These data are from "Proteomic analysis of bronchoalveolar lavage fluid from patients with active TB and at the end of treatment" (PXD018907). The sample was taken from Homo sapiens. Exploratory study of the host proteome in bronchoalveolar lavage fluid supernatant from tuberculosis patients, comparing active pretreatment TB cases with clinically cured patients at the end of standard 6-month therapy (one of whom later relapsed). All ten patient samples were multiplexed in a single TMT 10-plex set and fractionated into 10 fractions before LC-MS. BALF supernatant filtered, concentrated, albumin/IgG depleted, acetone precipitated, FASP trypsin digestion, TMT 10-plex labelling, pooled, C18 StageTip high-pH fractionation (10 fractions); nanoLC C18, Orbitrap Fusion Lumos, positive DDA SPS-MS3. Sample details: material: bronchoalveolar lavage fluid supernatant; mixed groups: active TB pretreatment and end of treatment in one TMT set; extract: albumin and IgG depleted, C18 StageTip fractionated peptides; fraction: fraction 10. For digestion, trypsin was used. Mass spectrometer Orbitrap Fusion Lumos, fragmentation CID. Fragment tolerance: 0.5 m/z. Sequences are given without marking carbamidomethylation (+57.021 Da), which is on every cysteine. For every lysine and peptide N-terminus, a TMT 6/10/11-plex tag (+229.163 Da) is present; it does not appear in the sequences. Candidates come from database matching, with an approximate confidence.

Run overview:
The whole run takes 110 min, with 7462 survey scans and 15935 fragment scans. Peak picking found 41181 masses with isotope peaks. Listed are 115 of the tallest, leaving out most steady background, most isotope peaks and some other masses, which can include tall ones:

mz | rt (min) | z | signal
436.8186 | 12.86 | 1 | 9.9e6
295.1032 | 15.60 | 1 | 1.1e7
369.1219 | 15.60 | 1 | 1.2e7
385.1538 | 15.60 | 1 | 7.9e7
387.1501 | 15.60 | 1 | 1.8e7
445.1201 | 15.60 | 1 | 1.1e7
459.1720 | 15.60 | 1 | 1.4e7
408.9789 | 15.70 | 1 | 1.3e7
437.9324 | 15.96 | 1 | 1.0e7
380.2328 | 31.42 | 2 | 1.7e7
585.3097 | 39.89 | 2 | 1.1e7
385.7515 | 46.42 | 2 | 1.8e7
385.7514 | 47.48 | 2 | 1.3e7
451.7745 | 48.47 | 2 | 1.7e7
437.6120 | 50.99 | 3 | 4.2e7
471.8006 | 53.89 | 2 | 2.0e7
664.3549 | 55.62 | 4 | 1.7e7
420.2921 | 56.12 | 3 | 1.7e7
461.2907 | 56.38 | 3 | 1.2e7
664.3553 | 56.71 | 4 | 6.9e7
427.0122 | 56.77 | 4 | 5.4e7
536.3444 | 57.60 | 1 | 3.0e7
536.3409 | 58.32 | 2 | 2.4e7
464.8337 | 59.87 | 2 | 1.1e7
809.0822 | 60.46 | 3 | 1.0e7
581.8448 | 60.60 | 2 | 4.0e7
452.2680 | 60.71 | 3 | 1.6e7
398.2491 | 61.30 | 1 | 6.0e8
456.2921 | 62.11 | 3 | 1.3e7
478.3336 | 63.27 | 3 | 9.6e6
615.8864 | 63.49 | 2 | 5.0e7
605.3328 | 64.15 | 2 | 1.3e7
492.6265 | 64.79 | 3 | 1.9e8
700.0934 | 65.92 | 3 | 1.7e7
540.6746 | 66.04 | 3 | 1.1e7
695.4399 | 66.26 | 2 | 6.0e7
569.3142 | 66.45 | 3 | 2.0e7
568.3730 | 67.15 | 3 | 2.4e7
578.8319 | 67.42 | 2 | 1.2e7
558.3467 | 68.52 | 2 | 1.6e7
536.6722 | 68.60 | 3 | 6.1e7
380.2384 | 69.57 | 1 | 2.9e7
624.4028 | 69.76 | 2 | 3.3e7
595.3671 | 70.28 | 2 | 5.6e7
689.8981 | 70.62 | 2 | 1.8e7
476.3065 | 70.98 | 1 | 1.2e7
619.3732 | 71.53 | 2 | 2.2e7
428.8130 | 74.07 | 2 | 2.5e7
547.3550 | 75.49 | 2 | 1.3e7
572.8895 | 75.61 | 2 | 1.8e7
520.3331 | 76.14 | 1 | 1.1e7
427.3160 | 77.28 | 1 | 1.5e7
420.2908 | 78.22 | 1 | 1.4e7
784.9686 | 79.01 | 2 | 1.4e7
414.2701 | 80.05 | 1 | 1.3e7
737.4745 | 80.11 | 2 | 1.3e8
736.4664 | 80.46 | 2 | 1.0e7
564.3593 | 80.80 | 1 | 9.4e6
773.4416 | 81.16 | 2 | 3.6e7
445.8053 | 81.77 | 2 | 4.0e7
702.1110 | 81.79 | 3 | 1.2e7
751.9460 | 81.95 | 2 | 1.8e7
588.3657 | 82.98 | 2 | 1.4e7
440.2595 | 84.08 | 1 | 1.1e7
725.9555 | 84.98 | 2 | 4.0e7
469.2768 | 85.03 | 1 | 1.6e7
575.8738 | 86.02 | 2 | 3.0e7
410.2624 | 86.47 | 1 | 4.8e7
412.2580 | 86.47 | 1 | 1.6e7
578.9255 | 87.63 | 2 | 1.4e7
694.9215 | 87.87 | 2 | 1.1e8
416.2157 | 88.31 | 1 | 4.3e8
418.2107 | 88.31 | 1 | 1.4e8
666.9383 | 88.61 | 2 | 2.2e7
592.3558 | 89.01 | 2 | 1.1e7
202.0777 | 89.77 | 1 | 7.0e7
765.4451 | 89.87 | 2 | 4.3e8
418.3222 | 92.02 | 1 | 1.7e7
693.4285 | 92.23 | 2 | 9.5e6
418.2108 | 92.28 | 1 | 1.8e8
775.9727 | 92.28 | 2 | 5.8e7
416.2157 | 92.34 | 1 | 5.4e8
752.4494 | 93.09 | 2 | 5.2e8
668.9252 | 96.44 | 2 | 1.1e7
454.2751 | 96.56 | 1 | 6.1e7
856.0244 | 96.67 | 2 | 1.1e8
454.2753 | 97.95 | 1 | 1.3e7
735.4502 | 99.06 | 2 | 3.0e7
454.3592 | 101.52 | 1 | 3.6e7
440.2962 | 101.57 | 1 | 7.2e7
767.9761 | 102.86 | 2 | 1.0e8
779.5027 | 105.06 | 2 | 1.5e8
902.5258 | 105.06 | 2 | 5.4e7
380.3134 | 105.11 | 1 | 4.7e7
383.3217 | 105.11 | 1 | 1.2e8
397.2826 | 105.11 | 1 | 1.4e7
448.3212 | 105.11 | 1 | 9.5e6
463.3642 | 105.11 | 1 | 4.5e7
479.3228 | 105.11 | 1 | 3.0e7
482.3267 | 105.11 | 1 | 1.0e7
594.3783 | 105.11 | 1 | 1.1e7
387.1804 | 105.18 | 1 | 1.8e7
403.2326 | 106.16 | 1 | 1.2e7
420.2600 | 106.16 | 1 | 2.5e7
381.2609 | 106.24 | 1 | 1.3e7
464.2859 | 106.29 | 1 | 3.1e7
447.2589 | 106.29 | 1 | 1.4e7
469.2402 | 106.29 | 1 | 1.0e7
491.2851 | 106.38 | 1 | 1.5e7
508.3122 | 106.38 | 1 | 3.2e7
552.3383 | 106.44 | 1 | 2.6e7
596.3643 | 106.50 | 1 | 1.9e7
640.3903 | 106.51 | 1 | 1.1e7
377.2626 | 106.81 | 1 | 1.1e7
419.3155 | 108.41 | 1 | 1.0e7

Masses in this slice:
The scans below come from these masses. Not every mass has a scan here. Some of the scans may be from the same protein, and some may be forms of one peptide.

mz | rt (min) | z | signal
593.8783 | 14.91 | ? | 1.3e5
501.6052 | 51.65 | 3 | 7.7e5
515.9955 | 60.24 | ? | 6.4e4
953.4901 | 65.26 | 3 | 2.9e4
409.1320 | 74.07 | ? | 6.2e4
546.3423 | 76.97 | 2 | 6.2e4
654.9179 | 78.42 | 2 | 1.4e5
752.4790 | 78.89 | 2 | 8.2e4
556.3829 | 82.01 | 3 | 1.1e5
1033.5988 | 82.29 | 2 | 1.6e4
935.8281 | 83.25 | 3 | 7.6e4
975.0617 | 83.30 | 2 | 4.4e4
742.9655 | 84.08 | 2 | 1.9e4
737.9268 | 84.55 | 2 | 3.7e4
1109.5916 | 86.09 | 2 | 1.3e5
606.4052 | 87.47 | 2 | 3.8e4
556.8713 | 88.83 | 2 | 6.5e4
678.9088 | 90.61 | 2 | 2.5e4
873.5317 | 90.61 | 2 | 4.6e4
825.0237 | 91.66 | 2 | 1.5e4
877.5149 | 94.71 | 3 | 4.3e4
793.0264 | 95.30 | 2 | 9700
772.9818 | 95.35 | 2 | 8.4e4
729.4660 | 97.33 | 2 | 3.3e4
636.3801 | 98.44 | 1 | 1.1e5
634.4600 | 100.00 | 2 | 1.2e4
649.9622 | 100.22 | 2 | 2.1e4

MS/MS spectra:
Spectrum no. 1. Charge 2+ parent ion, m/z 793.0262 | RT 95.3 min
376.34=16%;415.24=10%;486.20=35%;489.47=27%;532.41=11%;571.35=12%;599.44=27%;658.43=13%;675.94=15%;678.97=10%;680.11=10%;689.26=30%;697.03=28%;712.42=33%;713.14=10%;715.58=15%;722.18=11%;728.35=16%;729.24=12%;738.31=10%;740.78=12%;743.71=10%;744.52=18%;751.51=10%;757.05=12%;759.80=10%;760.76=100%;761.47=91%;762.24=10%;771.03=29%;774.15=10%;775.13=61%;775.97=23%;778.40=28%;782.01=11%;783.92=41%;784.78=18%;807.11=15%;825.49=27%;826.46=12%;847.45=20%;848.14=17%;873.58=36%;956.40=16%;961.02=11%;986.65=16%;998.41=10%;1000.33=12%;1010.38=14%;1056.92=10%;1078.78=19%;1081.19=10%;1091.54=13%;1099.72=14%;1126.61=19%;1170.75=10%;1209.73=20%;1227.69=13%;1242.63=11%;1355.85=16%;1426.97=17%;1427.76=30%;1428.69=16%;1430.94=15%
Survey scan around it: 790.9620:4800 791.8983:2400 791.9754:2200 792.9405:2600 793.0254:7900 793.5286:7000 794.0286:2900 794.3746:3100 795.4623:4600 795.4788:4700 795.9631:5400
Ranking:
1. QGAIIIASLIK	near certain
Annotation: 376.34 y1, 415.24 b2, 486.20 b3, 489.47 y2, 571.35 a4, 599.44 b4, 689.26 y4, 712.42 b5, 760.76 y5, 783.92 precursor-H2O^2, 825.49 b6, 826.46 b6+i, 873.58 y6, 986.65 y7, 1078.78 b9-H2O, 1099.72 y8, 1170.75 y9, 1209.73 b10, 1227.69 y10

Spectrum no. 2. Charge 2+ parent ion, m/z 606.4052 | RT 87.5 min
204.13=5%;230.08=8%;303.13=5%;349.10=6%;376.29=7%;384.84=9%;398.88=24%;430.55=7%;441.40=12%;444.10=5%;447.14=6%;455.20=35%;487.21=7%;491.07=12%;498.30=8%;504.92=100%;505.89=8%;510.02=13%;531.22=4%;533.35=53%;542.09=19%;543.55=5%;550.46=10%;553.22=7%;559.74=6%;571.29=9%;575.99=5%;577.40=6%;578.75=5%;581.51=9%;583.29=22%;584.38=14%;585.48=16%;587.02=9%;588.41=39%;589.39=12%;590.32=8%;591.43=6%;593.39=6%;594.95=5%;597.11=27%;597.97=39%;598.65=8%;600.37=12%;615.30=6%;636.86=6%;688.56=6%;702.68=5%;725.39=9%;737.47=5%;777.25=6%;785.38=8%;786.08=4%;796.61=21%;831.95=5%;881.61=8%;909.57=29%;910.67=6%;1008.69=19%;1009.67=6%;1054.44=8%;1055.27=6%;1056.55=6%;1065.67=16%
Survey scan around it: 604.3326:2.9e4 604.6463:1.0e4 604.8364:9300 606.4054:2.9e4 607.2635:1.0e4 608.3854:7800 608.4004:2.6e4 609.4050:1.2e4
Ranking:
1. RLLLAIVGQ	very likely
Annotation: 204.13 y2, 303.13 y3, 398.88 b5^2, 455.20 b6^2, 487.21 y5, 504.92 b7^2, 533.35 b8^2, 583.29 y6-NH3, 600.37 y6, 725.39 b4, 796.61 b5, 881.61 a6, 909.57 b6, 910.67 b6+i, 1008.69 b7, 1009.67 b7+i, 1065.67 b8

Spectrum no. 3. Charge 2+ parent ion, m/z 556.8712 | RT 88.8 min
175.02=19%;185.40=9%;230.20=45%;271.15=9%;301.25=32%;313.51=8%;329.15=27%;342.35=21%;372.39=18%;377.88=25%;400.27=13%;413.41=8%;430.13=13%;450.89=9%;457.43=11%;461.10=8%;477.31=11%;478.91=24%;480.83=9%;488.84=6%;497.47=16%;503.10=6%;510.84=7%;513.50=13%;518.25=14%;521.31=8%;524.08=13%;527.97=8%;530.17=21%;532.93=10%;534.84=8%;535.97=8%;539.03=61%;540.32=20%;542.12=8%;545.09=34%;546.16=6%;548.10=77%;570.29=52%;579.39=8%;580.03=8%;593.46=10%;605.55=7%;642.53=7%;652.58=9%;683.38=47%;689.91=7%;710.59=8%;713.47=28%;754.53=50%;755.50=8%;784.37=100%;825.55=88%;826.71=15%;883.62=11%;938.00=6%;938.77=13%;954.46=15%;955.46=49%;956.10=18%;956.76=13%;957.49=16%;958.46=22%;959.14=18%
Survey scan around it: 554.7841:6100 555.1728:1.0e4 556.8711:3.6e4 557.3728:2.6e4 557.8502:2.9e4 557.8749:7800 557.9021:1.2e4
Ranking:
1. VAGLLAALR	toss-up
2. VAGILAALR	toss-up
The I/L forms fit the peaks equally well.
Annotation for the leading candidate: 175.02 y1, 301.25 a1, 329.15 b1, 400.27 b2, 430.13 y4, 548.10 precursor-H2O^2, 570.29 b4, 683.38 b5, 713.47 y7, 754.53 b6, 755.50 b6+i, 784.37 y8, 825.55 b7, 826.71 b7+i

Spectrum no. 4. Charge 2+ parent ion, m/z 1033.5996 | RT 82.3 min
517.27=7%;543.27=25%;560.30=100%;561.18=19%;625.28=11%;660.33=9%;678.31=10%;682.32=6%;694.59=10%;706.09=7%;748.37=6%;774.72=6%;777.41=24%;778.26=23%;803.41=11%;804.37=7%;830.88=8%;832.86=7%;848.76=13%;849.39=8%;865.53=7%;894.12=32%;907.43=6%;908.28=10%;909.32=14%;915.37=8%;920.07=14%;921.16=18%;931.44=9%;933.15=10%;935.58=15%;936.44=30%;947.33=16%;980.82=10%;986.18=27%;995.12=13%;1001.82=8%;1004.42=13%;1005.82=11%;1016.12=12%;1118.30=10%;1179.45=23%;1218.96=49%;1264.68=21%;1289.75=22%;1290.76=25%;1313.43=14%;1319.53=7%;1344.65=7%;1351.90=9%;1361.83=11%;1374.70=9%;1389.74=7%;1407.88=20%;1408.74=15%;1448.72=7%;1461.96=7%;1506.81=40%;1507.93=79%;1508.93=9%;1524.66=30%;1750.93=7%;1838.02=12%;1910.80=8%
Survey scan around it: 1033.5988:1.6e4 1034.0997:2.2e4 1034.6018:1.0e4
Ranking:
1. SLIYAASSLQSGVPSK	near certain
Annotation: 543.27 b3 or y3-NH3, 560.30 y3, 561.18 y3+i, 777.41 b5, 803.41 y6, 804.37 y6+i, 848.76 b6, 907.43 a7, 931.44 y7, 935.58 b7, 1218.96 y10, 1289.75 y11, 1389.74 b12-H2O, 1407.88 b12, 1408.74 b12+i, 1506.81 b13

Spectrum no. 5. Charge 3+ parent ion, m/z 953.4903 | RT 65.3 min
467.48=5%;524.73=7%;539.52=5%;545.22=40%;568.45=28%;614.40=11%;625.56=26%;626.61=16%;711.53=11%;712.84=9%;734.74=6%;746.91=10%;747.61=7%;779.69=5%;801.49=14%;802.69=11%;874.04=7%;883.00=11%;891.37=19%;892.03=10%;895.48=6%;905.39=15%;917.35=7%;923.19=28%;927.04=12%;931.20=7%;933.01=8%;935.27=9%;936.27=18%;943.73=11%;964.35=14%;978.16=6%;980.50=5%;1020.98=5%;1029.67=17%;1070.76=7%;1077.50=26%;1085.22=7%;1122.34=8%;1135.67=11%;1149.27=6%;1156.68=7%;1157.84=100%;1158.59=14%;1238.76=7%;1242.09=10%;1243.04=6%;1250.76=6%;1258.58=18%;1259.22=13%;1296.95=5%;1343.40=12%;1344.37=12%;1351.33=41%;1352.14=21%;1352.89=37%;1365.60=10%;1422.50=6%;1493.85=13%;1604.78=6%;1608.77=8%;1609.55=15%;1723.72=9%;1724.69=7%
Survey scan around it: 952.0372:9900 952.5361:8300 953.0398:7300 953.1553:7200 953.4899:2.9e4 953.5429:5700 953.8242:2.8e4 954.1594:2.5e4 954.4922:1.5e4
Ranking:
1. LSDAGQYLCQAGDDSNSNKK	near certain
Annotation: 524.73 y5^2, 545.22 b3, 568.45 y6^2, 801.49 b6, 891.37 y12^2, 964.35 b7, 1029.67 y14^2, 1077.50 b8, 1122.34 y16^2, 1135.67 y6, 1157.84 y17^2, 1242.09 b19^2, 1250.76 y7, 1258.58 y19^2, 1365.60 b10 or y8, 1493.85 y10 or b12, 1604.78 y11-NH3, 1608.77 b13, 1723.72 b14, 1724.69 b14+i

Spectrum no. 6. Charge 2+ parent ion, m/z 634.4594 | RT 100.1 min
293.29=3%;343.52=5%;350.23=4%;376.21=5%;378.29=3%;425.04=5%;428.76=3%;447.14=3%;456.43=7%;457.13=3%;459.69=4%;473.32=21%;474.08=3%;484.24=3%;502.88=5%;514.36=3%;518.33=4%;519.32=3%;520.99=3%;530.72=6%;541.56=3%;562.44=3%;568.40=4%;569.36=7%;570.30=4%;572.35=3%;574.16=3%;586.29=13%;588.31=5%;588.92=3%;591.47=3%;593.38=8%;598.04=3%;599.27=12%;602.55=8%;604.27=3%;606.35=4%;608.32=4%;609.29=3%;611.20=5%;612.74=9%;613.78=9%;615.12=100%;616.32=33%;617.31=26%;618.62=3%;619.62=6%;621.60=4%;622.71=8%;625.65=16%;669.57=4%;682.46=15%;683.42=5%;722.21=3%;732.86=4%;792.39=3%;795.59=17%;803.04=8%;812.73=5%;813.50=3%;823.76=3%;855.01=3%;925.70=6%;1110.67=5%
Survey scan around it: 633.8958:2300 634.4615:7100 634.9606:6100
Ranking:
1. ILLLIPK	near certain
Annotation: 376.21 y1, 473.32 y2, 541.56 a3, 568.40 y3-H2O, 586.29 y3, 625.65 precursor-H2O^2, 682.46 b4, 683.42 b4+i, 795.59 b5, 925.70 y6

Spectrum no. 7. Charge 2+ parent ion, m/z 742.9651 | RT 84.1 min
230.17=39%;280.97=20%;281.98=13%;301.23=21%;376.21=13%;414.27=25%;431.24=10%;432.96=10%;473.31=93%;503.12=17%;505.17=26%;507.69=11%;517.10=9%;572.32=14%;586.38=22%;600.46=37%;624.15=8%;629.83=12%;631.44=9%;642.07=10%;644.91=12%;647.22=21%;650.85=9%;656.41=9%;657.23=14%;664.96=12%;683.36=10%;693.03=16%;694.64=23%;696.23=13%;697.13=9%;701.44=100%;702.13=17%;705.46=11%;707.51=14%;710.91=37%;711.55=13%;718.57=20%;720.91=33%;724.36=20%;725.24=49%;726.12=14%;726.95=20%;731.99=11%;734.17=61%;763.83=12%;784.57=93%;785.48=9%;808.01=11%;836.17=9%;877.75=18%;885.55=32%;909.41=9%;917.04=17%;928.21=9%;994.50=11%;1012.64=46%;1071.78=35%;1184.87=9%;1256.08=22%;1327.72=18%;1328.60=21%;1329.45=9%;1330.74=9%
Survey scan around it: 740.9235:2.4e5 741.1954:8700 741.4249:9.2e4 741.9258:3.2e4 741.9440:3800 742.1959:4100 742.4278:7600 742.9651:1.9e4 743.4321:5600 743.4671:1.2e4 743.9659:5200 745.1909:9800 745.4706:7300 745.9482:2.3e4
Ranking:
1. ALWTPTLPK	near certain
Annotation: 301.23 b1, 376.21 y1, 414.27 b2, 473.31 y2, 572.32 a3, 586.38 y3, 600.46 b3, 683.36 b4-H2O, 701.44 b4, 734.17 precursor-H2O^2, 784.57 y5, 785.48 y5+i, 885.55 y6, 1012.64 b7, 1071.78 y7, 1184.87 y8

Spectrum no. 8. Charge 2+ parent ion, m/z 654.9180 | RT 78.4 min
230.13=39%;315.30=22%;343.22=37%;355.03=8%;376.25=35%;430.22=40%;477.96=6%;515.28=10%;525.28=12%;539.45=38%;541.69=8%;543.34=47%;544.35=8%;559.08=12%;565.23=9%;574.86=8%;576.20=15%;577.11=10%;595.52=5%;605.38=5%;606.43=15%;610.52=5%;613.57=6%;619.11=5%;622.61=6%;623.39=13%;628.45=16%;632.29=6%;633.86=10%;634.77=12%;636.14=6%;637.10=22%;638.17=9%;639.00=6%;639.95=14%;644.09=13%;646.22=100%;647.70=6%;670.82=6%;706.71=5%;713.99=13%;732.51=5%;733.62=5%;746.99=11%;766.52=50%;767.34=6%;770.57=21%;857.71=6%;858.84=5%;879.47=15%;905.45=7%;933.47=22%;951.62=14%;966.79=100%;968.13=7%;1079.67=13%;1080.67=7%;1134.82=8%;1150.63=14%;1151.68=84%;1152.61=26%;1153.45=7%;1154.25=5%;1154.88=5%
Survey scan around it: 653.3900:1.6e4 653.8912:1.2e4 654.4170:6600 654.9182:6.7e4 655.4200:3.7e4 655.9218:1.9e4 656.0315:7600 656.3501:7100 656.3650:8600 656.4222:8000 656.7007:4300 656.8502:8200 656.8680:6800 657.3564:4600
Ranking:
1. ISILNYK	very likely
Annotation: 315.30 a1, 343.22 b1, 376.25 y1, 430.22 b2, 515.28 a3, 525.28 b3-H2O, 539.45 y2, 543.34 b3, 544.35 b3+i, 628.45 a4, 646.22 precursor-H2O^2, 766.52 y4, 767.34 y4+i, 770.57 b5, 879.47 y5, 905.45 a6, 933.47 b6, 966.79 y6

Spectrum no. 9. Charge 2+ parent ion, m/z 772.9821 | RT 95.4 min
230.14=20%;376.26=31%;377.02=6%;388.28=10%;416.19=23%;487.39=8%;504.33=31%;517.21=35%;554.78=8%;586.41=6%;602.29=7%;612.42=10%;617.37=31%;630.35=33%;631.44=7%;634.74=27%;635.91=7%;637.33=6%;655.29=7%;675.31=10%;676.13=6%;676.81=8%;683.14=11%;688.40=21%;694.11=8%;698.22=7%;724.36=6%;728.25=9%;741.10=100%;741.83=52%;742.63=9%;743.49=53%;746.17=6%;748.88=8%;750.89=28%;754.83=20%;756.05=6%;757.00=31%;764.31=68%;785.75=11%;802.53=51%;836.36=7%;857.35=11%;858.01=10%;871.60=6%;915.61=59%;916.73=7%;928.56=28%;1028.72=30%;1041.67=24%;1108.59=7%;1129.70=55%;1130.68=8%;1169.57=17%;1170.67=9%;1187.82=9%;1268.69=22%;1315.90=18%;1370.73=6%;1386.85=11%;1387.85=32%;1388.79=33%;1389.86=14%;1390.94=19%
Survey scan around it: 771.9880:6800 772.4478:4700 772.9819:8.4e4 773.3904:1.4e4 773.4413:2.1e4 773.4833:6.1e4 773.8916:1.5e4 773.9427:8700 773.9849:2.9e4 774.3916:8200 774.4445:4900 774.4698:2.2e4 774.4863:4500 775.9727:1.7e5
Ranking:
1. WTILNALQK	near certain
Annotation: 376.26 y1, 388.28 a1, 416.19 b1, 487.39 y2-NH3, 504.33 y2, 517.21 b2, 602.29 a3, 612.42 b3-H2O, 617.37 y3, 630.35 b3, 631.44 b3+i, 688.40 y4, 743.49 b4, 764.31 precursor-H2O^2, 802.53 y5, 857.35 b5, 915.61 y6, 916.73 y6+i, 928.56 b6, 1028.72 y7, 1041.67 b7, 1129.70 y8, 1130.68 y8+i, 1169.57 b8, 1170.67 b8+i

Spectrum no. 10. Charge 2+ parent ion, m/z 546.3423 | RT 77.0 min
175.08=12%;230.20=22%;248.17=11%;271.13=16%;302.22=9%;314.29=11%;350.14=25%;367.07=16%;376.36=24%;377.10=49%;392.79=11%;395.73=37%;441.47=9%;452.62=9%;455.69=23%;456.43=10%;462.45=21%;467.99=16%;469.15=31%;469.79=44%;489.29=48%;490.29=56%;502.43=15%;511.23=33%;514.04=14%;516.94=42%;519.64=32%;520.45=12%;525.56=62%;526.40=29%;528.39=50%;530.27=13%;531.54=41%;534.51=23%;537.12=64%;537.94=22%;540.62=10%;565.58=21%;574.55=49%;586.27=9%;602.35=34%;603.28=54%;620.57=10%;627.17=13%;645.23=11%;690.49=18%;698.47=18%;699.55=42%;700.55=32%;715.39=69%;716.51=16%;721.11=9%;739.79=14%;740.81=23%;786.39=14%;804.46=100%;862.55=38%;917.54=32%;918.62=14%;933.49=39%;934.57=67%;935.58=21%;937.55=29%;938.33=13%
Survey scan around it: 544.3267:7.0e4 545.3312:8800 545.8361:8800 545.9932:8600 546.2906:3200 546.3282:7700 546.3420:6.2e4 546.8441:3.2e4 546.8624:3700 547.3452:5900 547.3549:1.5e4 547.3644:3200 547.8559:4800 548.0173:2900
Ranking:
1. FLLSNIR	near certain
Annotation: 175.08 y1, 271.13 y2-NH3, 377.10 b1, 489.29 y4, 490.29 b2, 537.12 precursor-H2O^2, 602.35 y5, 603.28 b3, 690.49 b4, 715.39 y6, 716.51 y6+i, 786.39 b5-H2O, 804.46 b5, 917.54 b6, 918.62 b6+i

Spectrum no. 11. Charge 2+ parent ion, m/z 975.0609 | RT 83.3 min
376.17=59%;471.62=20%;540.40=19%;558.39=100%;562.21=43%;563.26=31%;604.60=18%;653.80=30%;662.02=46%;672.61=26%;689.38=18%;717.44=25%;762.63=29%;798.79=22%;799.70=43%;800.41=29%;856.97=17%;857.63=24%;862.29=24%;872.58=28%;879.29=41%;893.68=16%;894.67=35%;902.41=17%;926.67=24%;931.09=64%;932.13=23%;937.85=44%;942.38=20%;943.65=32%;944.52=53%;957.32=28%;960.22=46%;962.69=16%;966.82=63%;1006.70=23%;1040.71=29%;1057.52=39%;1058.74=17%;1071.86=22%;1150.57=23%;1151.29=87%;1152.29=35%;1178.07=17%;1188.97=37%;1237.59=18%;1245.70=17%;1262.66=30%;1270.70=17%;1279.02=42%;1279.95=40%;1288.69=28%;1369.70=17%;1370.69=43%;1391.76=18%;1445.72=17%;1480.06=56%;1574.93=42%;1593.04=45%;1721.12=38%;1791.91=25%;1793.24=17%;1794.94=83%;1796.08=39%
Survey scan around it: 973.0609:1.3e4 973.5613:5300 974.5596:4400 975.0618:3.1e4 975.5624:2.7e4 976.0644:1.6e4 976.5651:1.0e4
Ranking:
1. GALSLQGSIMTVGEK	near certain
Annotation: 376.17 y1, 540.40 b4-H2O, 558.39 b4, 562.21 y3, 762.63 y5, 799.70 b6, 893.68 y6, 926.67 b8-NH3, 943.65 b8, 1006.70 y7, 1150.57 y9, 1270.70 b11-H2O, 1279.02 y10, 1279.95 y10+i, 1288.69 b11, 1369.70 b12-H2O, 1391.76 y11

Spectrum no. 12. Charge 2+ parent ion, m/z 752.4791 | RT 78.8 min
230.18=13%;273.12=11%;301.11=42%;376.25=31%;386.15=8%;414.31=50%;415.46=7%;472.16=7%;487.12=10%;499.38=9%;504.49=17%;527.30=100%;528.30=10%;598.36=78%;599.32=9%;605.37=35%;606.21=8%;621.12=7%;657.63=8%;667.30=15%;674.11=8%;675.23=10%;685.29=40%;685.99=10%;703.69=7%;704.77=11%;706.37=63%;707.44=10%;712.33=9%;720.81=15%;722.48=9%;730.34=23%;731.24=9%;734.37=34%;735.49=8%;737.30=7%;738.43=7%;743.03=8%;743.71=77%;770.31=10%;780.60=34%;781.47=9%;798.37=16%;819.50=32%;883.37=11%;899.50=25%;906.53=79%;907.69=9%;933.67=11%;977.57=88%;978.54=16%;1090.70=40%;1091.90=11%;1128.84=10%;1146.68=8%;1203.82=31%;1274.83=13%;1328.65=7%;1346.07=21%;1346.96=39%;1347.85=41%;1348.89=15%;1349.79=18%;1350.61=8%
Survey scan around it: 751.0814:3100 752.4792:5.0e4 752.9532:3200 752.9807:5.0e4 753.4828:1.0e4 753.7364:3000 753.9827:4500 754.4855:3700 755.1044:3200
Ranking:
1. ALLASLTTQK	near certain
Annotation: 273.12 a1, 301.11 b1, 376.25 y1, 386.15 a2, 414.31 b2, 415.46 b2+i, 499.38 a3, 504.49 y2, 527.30 b3, 528.30 b3+i, 598.36 b4, 599.32 b4+i, 605.37 y3, 606.21 y3+i, 685.29 b5, 706.37 y4, 707.44 y4+i, 743.71 precursor-H2O^2, 798.37 b6, 819.50 y5, 899.50 b7, 906.53 y6, 907.69 y6+i, 977.57 y7, 978.54 y7+i, 1090.70 y8, 1203.82 y9

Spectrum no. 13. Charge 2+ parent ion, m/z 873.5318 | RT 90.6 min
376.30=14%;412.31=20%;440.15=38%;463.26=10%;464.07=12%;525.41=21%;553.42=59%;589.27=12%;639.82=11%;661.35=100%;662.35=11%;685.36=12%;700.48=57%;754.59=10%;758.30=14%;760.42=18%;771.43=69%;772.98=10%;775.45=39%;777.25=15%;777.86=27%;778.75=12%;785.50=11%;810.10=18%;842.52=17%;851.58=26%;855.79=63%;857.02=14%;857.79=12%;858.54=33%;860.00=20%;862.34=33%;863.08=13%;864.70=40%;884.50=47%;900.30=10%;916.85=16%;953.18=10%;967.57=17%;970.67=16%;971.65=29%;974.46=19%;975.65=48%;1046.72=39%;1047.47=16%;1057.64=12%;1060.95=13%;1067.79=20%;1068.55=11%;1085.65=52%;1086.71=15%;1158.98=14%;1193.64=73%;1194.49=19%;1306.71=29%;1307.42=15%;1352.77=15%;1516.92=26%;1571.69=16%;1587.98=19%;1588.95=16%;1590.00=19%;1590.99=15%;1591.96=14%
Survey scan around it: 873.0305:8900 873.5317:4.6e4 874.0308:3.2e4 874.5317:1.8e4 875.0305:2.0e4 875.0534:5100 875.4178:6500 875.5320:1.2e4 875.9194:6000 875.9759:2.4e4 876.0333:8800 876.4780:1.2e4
Ranking:
1. PIIFALSNPTSK	near certain
Annotation: 376.30 y1, 412.31 a2, 440.15 b2, 463.26 y2, 525.41 a3, 553.42 b3, 661.35 y4, 662.35 y4+i, 700.48 b4, 771.43 b5, 775.45 y5, 862.34 y6, 864.70 precursor-H2O^2, 884.50 b6, 971.65 b7, 975.65 y7, 1046.72 y8, 1085.65 b8, 1086.71 b8+i, 1193.64 y9, 1194.49 y9+i, 1306.71 y10, 1352.77 b11-H2O

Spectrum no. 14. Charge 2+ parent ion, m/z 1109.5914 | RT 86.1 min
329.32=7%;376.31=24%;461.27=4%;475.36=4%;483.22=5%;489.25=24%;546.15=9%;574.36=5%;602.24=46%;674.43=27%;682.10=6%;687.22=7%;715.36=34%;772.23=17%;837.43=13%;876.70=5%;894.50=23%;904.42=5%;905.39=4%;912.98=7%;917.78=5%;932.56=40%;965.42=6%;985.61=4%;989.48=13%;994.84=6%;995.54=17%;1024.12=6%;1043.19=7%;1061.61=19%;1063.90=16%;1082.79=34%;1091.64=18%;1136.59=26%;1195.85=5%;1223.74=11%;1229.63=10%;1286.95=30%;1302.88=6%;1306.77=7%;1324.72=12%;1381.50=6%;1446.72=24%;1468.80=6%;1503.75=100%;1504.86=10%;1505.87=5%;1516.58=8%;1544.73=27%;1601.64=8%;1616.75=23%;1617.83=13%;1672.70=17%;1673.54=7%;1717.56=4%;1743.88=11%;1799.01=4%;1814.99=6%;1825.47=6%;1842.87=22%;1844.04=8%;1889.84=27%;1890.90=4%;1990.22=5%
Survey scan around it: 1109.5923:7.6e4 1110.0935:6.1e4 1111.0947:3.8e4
Ranking:
1. VCLIGCGFSTGYGAAVK	near certain
Annotation: 329.32 b1, 376.31 y1, 461.27 a2, 475.36 y2, 489.25 b2, 574.36 a3, 602.24 b3, 674.43 y5, 715.36 b4, 837.43 y6, 894.50 y7, 904.42 a6, 932.56 b6, 989.48 b7, 995.54 y8, 1082.79 y9, 1136.59 b8, 1223.74 b9, 1229.63 y10, 1306.77 b10-H2O, 1324.72 b10, 1446.72 y12, 1503.75 y13, 1504.86 y13+i, 1544.73 b12, 1601.64 b13, 1616.75 y14, 1617.83 y14+i, 1672.70 b14, 1673.54 b14+i, 1743.88 b15, 1842.87 b16, 1844.04 b16+i, 1889.84 y16, 1890.90 y16+i

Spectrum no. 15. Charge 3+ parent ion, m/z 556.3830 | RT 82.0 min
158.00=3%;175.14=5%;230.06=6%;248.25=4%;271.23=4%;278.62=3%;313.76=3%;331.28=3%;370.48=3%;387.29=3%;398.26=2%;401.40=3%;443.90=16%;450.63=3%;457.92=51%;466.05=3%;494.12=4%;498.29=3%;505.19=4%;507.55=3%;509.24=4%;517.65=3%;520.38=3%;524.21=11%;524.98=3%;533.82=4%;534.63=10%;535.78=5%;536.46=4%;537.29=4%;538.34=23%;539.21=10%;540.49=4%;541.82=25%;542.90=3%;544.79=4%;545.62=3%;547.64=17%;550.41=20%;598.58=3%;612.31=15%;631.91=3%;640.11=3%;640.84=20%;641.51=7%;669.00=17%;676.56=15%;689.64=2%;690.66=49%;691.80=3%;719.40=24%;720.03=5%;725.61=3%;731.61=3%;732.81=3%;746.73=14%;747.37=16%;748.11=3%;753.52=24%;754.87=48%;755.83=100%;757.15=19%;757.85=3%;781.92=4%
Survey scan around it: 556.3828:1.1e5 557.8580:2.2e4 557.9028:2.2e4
Ranking:
1. TLLKPVLGVLR	near certain
Annotation: 443.90 y4 or b2, 457.92 b4^2, 550.41 precursor-H2O^3, 612.31 y9^2 or b7^2, 640.84 b8^2, 669.00 y10^2, 690.66 b9^2, 747.37 b10^2, 753.52 y7

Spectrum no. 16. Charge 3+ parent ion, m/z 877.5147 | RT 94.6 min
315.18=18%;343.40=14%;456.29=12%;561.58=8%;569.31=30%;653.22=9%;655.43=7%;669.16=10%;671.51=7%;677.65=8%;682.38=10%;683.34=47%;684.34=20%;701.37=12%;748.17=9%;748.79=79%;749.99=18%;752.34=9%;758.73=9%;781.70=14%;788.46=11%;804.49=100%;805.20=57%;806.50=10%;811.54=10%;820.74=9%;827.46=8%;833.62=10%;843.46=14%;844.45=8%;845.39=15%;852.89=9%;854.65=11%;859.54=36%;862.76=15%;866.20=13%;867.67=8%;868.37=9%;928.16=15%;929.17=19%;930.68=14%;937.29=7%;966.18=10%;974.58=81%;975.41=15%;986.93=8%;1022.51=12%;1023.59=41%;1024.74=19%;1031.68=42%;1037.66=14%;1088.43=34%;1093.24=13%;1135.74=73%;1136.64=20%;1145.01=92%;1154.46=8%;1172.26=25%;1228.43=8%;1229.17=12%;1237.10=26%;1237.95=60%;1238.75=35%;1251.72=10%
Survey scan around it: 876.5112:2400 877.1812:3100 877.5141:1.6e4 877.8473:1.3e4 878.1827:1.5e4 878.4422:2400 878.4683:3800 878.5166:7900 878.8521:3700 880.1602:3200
Ranking:
1. ILLNPQDKDGSFSVVITGLR	near certain
Annotation: 315.18 a1, 343.40 b1, 456.29 b2, 569.31 b3, 655.43 a4, 683.34 b4, 684.34 b4+i, 748.79 b9^2, 804.49 y13^2, 811.54 b11-H2O^2, 820.74 b11^2, 827.46 y8-NH3, 937.29 b13^2, 974.58 y16^2, 986.93 b14^2, 1023.59 b7, 1024.74 b7+i, 1031.68 y17^2, 1088.43 y18^2, 1093.24 b16^2, 1135.74 y11, 1136.64 y11+i, 1145.01 y19^2, 1172.26 b18^2, 1229.17 b19^2

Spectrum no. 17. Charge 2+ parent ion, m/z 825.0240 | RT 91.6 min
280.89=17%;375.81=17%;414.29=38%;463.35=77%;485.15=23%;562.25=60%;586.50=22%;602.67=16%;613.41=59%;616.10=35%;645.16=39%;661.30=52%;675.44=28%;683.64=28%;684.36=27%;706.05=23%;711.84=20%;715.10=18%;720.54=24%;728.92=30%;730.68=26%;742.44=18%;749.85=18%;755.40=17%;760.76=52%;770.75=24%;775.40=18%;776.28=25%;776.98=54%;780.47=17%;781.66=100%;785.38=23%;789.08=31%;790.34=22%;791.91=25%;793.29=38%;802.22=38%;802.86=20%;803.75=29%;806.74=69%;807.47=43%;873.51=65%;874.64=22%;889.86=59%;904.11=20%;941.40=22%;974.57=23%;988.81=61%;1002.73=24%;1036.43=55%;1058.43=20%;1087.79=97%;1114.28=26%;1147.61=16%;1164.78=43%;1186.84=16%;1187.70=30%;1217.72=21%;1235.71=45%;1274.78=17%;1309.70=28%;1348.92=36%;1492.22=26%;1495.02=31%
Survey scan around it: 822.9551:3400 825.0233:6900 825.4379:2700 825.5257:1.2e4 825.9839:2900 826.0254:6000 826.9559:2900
Ranking:
1. ALAQYLVVVSK	near certain
Annotation: 414.29 b2, 463.35 y2, 485.15 b3, 562.25 y3, 613.41 b4, 661.30 y4, 742.44 y5-H2O, 760.76 y5, 776.28 b5, 873.51 y6, 874.64 y6+i, 988.81 b7, 1036.43 y7, 1087.79 b8, 1164.78 y8, 1186.84 b9, 1217.72 y9-H2O, 1235.71 y9, 1348.92 y10

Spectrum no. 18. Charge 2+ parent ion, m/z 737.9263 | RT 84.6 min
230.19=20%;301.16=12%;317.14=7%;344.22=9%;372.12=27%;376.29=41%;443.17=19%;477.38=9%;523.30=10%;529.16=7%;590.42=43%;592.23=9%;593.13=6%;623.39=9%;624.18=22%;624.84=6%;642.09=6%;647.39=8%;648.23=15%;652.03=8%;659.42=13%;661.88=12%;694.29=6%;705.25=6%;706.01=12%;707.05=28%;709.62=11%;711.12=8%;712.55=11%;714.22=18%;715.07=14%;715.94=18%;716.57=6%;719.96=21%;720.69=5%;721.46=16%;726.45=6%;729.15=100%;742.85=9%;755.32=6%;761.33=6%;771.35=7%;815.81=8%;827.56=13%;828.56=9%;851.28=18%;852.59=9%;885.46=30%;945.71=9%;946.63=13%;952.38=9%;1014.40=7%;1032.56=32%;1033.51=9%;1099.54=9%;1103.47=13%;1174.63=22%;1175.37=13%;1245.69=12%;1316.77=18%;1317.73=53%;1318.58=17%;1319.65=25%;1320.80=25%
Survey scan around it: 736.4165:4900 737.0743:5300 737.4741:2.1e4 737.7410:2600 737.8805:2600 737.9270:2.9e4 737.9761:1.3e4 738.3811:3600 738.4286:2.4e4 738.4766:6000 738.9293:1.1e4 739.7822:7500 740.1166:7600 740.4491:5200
Ranking:
1. AAAFFNTFK	near certain
Annotation: 301.16 b1, 344.22 a2, 372.12 b2, 376.29 y1, 443.17 b3, 523.30 y2, 590.42 b4, 624.18 y3, 721.46 y4-NH3, 729.15 precursor-H2O^2, 851.28 b6, 885.46 y5, 952.38 b7, 1014.40 y6-H2O, 1032.56 y6, 1033.51 y6+i, 1099.54 b8, 1103.47 y7, 1174.63 y8

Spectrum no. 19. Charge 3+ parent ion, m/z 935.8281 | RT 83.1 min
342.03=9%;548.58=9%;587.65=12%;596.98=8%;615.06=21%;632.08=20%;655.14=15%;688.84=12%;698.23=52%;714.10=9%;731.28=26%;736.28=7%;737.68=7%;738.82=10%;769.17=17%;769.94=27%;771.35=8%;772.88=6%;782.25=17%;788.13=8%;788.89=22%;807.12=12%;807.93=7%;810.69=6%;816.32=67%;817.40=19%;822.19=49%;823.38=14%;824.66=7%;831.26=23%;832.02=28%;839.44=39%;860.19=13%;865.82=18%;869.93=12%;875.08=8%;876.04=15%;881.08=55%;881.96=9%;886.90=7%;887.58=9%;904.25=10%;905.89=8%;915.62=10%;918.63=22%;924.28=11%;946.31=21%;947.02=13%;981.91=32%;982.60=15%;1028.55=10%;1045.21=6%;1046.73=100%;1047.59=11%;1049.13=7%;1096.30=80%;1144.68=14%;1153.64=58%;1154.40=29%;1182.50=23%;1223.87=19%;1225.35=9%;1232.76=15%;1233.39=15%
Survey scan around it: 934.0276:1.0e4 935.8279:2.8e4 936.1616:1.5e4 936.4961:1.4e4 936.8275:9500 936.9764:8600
Ranking:
1. LAGKPTHVNVSVVMAEVDGTCY	near certain
Annotation: 342.03 y2, 615.06 y5, 632.08 b8^2, 688.84 b9^2, 698.23 b16^3, 714.10 y6, 731.28 b17^3, 782.25 b11^2, 810.69 b4-H2O, 822.19 b20^3 or y21^3, 881.08 b13^2, 947.02 b14^2, 981.91 b15^2, 1045.21 y9, 1046.73 b16^2, 1096.30 b17^2, 1144.68 b18-H2O^2 or y10, 1153.64 b18^2, 1182.50 b19^2

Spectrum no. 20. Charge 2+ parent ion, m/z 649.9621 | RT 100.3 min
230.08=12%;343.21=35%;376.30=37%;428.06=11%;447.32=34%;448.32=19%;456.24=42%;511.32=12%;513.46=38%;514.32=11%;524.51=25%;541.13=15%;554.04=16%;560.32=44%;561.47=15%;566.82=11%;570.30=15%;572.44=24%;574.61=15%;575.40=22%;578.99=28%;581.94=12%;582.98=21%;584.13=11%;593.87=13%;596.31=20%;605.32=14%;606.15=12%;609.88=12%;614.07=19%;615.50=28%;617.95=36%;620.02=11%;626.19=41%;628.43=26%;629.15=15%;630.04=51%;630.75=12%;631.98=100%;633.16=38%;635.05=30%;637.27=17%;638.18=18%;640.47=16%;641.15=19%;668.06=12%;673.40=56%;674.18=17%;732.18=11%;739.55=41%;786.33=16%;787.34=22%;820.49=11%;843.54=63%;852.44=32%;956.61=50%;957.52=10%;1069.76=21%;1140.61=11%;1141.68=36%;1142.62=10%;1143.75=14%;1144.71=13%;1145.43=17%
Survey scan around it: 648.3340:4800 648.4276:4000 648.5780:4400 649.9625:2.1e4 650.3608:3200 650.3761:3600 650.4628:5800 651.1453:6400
Ranking:
1. LLGIILAK	near certain
Annotation: 343.21 b1, 376.30 y1, 447.32 y2, 456.24 b2, 513.46 b3, 514.32 b3+i, 560.32 y3, 561.47 y3+i, 641.15 precursor-H2O^2, 673.40 y4, 739.55 b5, 843.54 y6, 852.44 b6, 956.61 y7, 957.52 y7+i

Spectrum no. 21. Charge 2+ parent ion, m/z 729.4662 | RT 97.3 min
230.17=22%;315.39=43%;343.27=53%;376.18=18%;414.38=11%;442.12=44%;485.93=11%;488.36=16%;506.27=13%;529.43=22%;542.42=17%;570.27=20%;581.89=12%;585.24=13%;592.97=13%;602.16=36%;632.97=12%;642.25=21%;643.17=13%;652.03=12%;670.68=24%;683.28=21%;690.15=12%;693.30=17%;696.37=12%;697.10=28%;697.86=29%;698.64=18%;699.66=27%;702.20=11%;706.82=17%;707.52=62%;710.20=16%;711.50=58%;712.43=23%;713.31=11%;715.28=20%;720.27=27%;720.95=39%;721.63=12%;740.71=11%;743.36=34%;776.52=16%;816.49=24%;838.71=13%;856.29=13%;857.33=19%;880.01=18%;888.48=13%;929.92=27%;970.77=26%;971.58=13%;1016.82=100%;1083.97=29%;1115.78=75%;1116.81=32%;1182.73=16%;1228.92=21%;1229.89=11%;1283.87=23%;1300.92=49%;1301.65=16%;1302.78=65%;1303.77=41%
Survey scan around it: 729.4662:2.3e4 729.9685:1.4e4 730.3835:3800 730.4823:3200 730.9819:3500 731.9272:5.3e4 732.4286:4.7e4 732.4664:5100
Ranking:
1. LVSLTLNLVTR	near certain
Annotation: 315.39 a1, 343.27 b1, 414.38 a2, 442.12 b2, 488.36 y4, 529.43 b3, 602.16 y5, 642.25 b4, 720.95 precursor-H2O^2, 743.36 b5, 816.49 y7, 838.71 b6-H2O, 970.77 b7, 971.58 b7+i, 1016.82 y9, 1115.78 y10, 1116.81 y10+i, 1182.73 b9, 1283.87 b10

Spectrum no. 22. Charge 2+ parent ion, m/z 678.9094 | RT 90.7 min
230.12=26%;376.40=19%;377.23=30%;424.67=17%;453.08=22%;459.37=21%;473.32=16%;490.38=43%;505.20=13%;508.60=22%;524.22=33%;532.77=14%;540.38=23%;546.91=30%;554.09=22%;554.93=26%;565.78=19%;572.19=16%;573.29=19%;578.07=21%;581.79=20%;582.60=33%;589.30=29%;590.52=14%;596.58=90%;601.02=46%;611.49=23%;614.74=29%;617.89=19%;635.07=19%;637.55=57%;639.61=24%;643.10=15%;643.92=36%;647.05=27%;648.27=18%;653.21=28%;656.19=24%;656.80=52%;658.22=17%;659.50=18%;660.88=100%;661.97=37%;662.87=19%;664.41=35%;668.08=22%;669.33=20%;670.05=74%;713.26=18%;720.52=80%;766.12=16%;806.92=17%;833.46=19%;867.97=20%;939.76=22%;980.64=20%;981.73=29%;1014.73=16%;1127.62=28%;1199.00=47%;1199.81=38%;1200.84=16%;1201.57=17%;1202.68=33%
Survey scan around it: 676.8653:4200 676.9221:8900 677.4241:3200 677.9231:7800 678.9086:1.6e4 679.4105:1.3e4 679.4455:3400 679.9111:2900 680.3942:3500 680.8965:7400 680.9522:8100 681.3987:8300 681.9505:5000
Ranking:
1. FFLMVNK	near certain
Annotation: 376.40 y1, 377.23 b1, 473.32 y2-NH3, 490.38 y2, 524.22 b2, 589.30 y3, 637.55 b3, 670.05 precursor-H2O^2, 720.52 y4, 833.46 y5, 980.64 y6, 981.73 b6

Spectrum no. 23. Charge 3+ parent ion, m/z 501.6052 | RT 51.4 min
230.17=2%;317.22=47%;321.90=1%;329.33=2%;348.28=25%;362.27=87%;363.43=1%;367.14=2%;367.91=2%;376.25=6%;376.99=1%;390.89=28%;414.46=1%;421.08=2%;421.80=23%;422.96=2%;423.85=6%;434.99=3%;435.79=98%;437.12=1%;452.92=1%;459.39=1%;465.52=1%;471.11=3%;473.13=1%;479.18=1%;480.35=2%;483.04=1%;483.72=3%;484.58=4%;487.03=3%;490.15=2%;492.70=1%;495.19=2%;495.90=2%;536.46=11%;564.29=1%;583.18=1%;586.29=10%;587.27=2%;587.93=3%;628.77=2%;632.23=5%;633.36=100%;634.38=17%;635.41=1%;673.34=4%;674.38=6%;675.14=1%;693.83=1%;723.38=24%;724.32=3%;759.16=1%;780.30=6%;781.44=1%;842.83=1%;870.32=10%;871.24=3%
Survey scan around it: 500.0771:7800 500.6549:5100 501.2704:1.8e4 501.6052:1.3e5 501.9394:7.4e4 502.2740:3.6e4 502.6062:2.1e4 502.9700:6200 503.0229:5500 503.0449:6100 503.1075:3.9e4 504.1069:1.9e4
Ranking:
1. VPCHFPCK	near certain
Annotation: 317.22 y3^2, 362.27 b4^2, 376.25 y1, 390.89 y4^2, 435.79 b5^2, 536.46 y2, 586.29 b3, 587.27 b3+i, 587.93 y7^2, 633.36 y3, 634.38 y3+i, 723.38 b4, 724.32 b4+i, 780.30 y4, 781.44 y4+i, 870.32 b5, 871.24 b5+i

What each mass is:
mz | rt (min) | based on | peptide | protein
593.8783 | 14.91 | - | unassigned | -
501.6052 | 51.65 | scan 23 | VPCHFPCK | PIGR
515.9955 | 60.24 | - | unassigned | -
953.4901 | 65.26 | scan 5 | LSDAGQYLCQAGDDSNSNKK | PIGR
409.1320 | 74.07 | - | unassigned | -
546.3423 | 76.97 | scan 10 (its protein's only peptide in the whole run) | FLLSNIR | GBE1 (rests on one peptide)
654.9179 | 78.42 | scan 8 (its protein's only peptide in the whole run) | ISILNYK | CST5 (rests on one peptide)
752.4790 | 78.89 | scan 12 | ALLASLTTQK | ATRN
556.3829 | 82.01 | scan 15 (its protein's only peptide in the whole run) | TLLKPVLGVLR | UBA7 (rests on one peptide)
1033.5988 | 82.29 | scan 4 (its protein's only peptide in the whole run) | SLIYAASSLQSGVPSK | IGKV1-16 (rests on one peptide)
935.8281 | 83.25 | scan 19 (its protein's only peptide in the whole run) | LAGKPTHVNVSVVMAEVDGTCY | IGHA1 (rests on one peptide)
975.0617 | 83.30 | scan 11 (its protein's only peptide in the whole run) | GALSLQGSIMTVGEK | SFTPA1 (or a close relative) (rests on one peptide)
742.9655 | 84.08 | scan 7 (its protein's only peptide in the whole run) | ALWTPTLPK | RSPH1 (rests on one peptide)
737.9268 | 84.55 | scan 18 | AAAFFNTFK | MUC5AC
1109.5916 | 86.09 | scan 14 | VCLIGCGFSTGYGAAVK | ADH7
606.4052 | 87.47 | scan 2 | RLLLAIVGQ | ANXA7
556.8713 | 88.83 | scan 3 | VAGLLAALR (I or L uncertain) | ME1 (or a close relative)
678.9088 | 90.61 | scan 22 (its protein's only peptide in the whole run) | FFLMVNK | AP4S1 (rests on one peptide)
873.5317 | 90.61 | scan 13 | PIIFALSNPTSK | ME1 (or a close relative)
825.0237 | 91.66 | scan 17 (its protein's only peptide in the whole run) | ALAQYLVVVSK | HTT (rests on one peptide)
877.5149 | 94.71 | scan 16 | ILLNPQDKDGSFSVVITGLR | PIGR
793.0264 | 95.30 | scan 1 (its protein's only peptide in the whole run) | QGAIIIASLIK | CRPPA (rests on one peptide)
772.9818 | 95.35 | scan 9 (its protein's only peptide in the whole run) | WTILNALQK | TSPAN19 (rests on one peptide)
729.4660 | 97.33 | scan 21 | LVSLTLNLVTR | PIGR
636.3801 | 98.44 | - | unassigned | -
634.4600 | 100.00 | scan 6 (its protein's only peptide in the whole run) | ILLLIPK | IL23R (rests on one peptide)
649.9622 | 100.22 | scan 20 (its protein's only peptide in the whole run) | LLGIILAK | HEATR5A (rests on one peptide)

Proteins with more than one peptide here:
- Scans 3 and 13: 2 peptides of NADP-dependent malic enzyme (ME1, P48163). These scans cover residues 278-286 and 401-412 of its 572 residues. Each could also come from a close relative.
- Scans 5, 16, 21 and 23: 4 peptides of Polymeric immunoglobulin receptor (PIGR, P01833). These scans cover residues 212-231, 297-316, 480-487 and 526-536 of its 764 residues.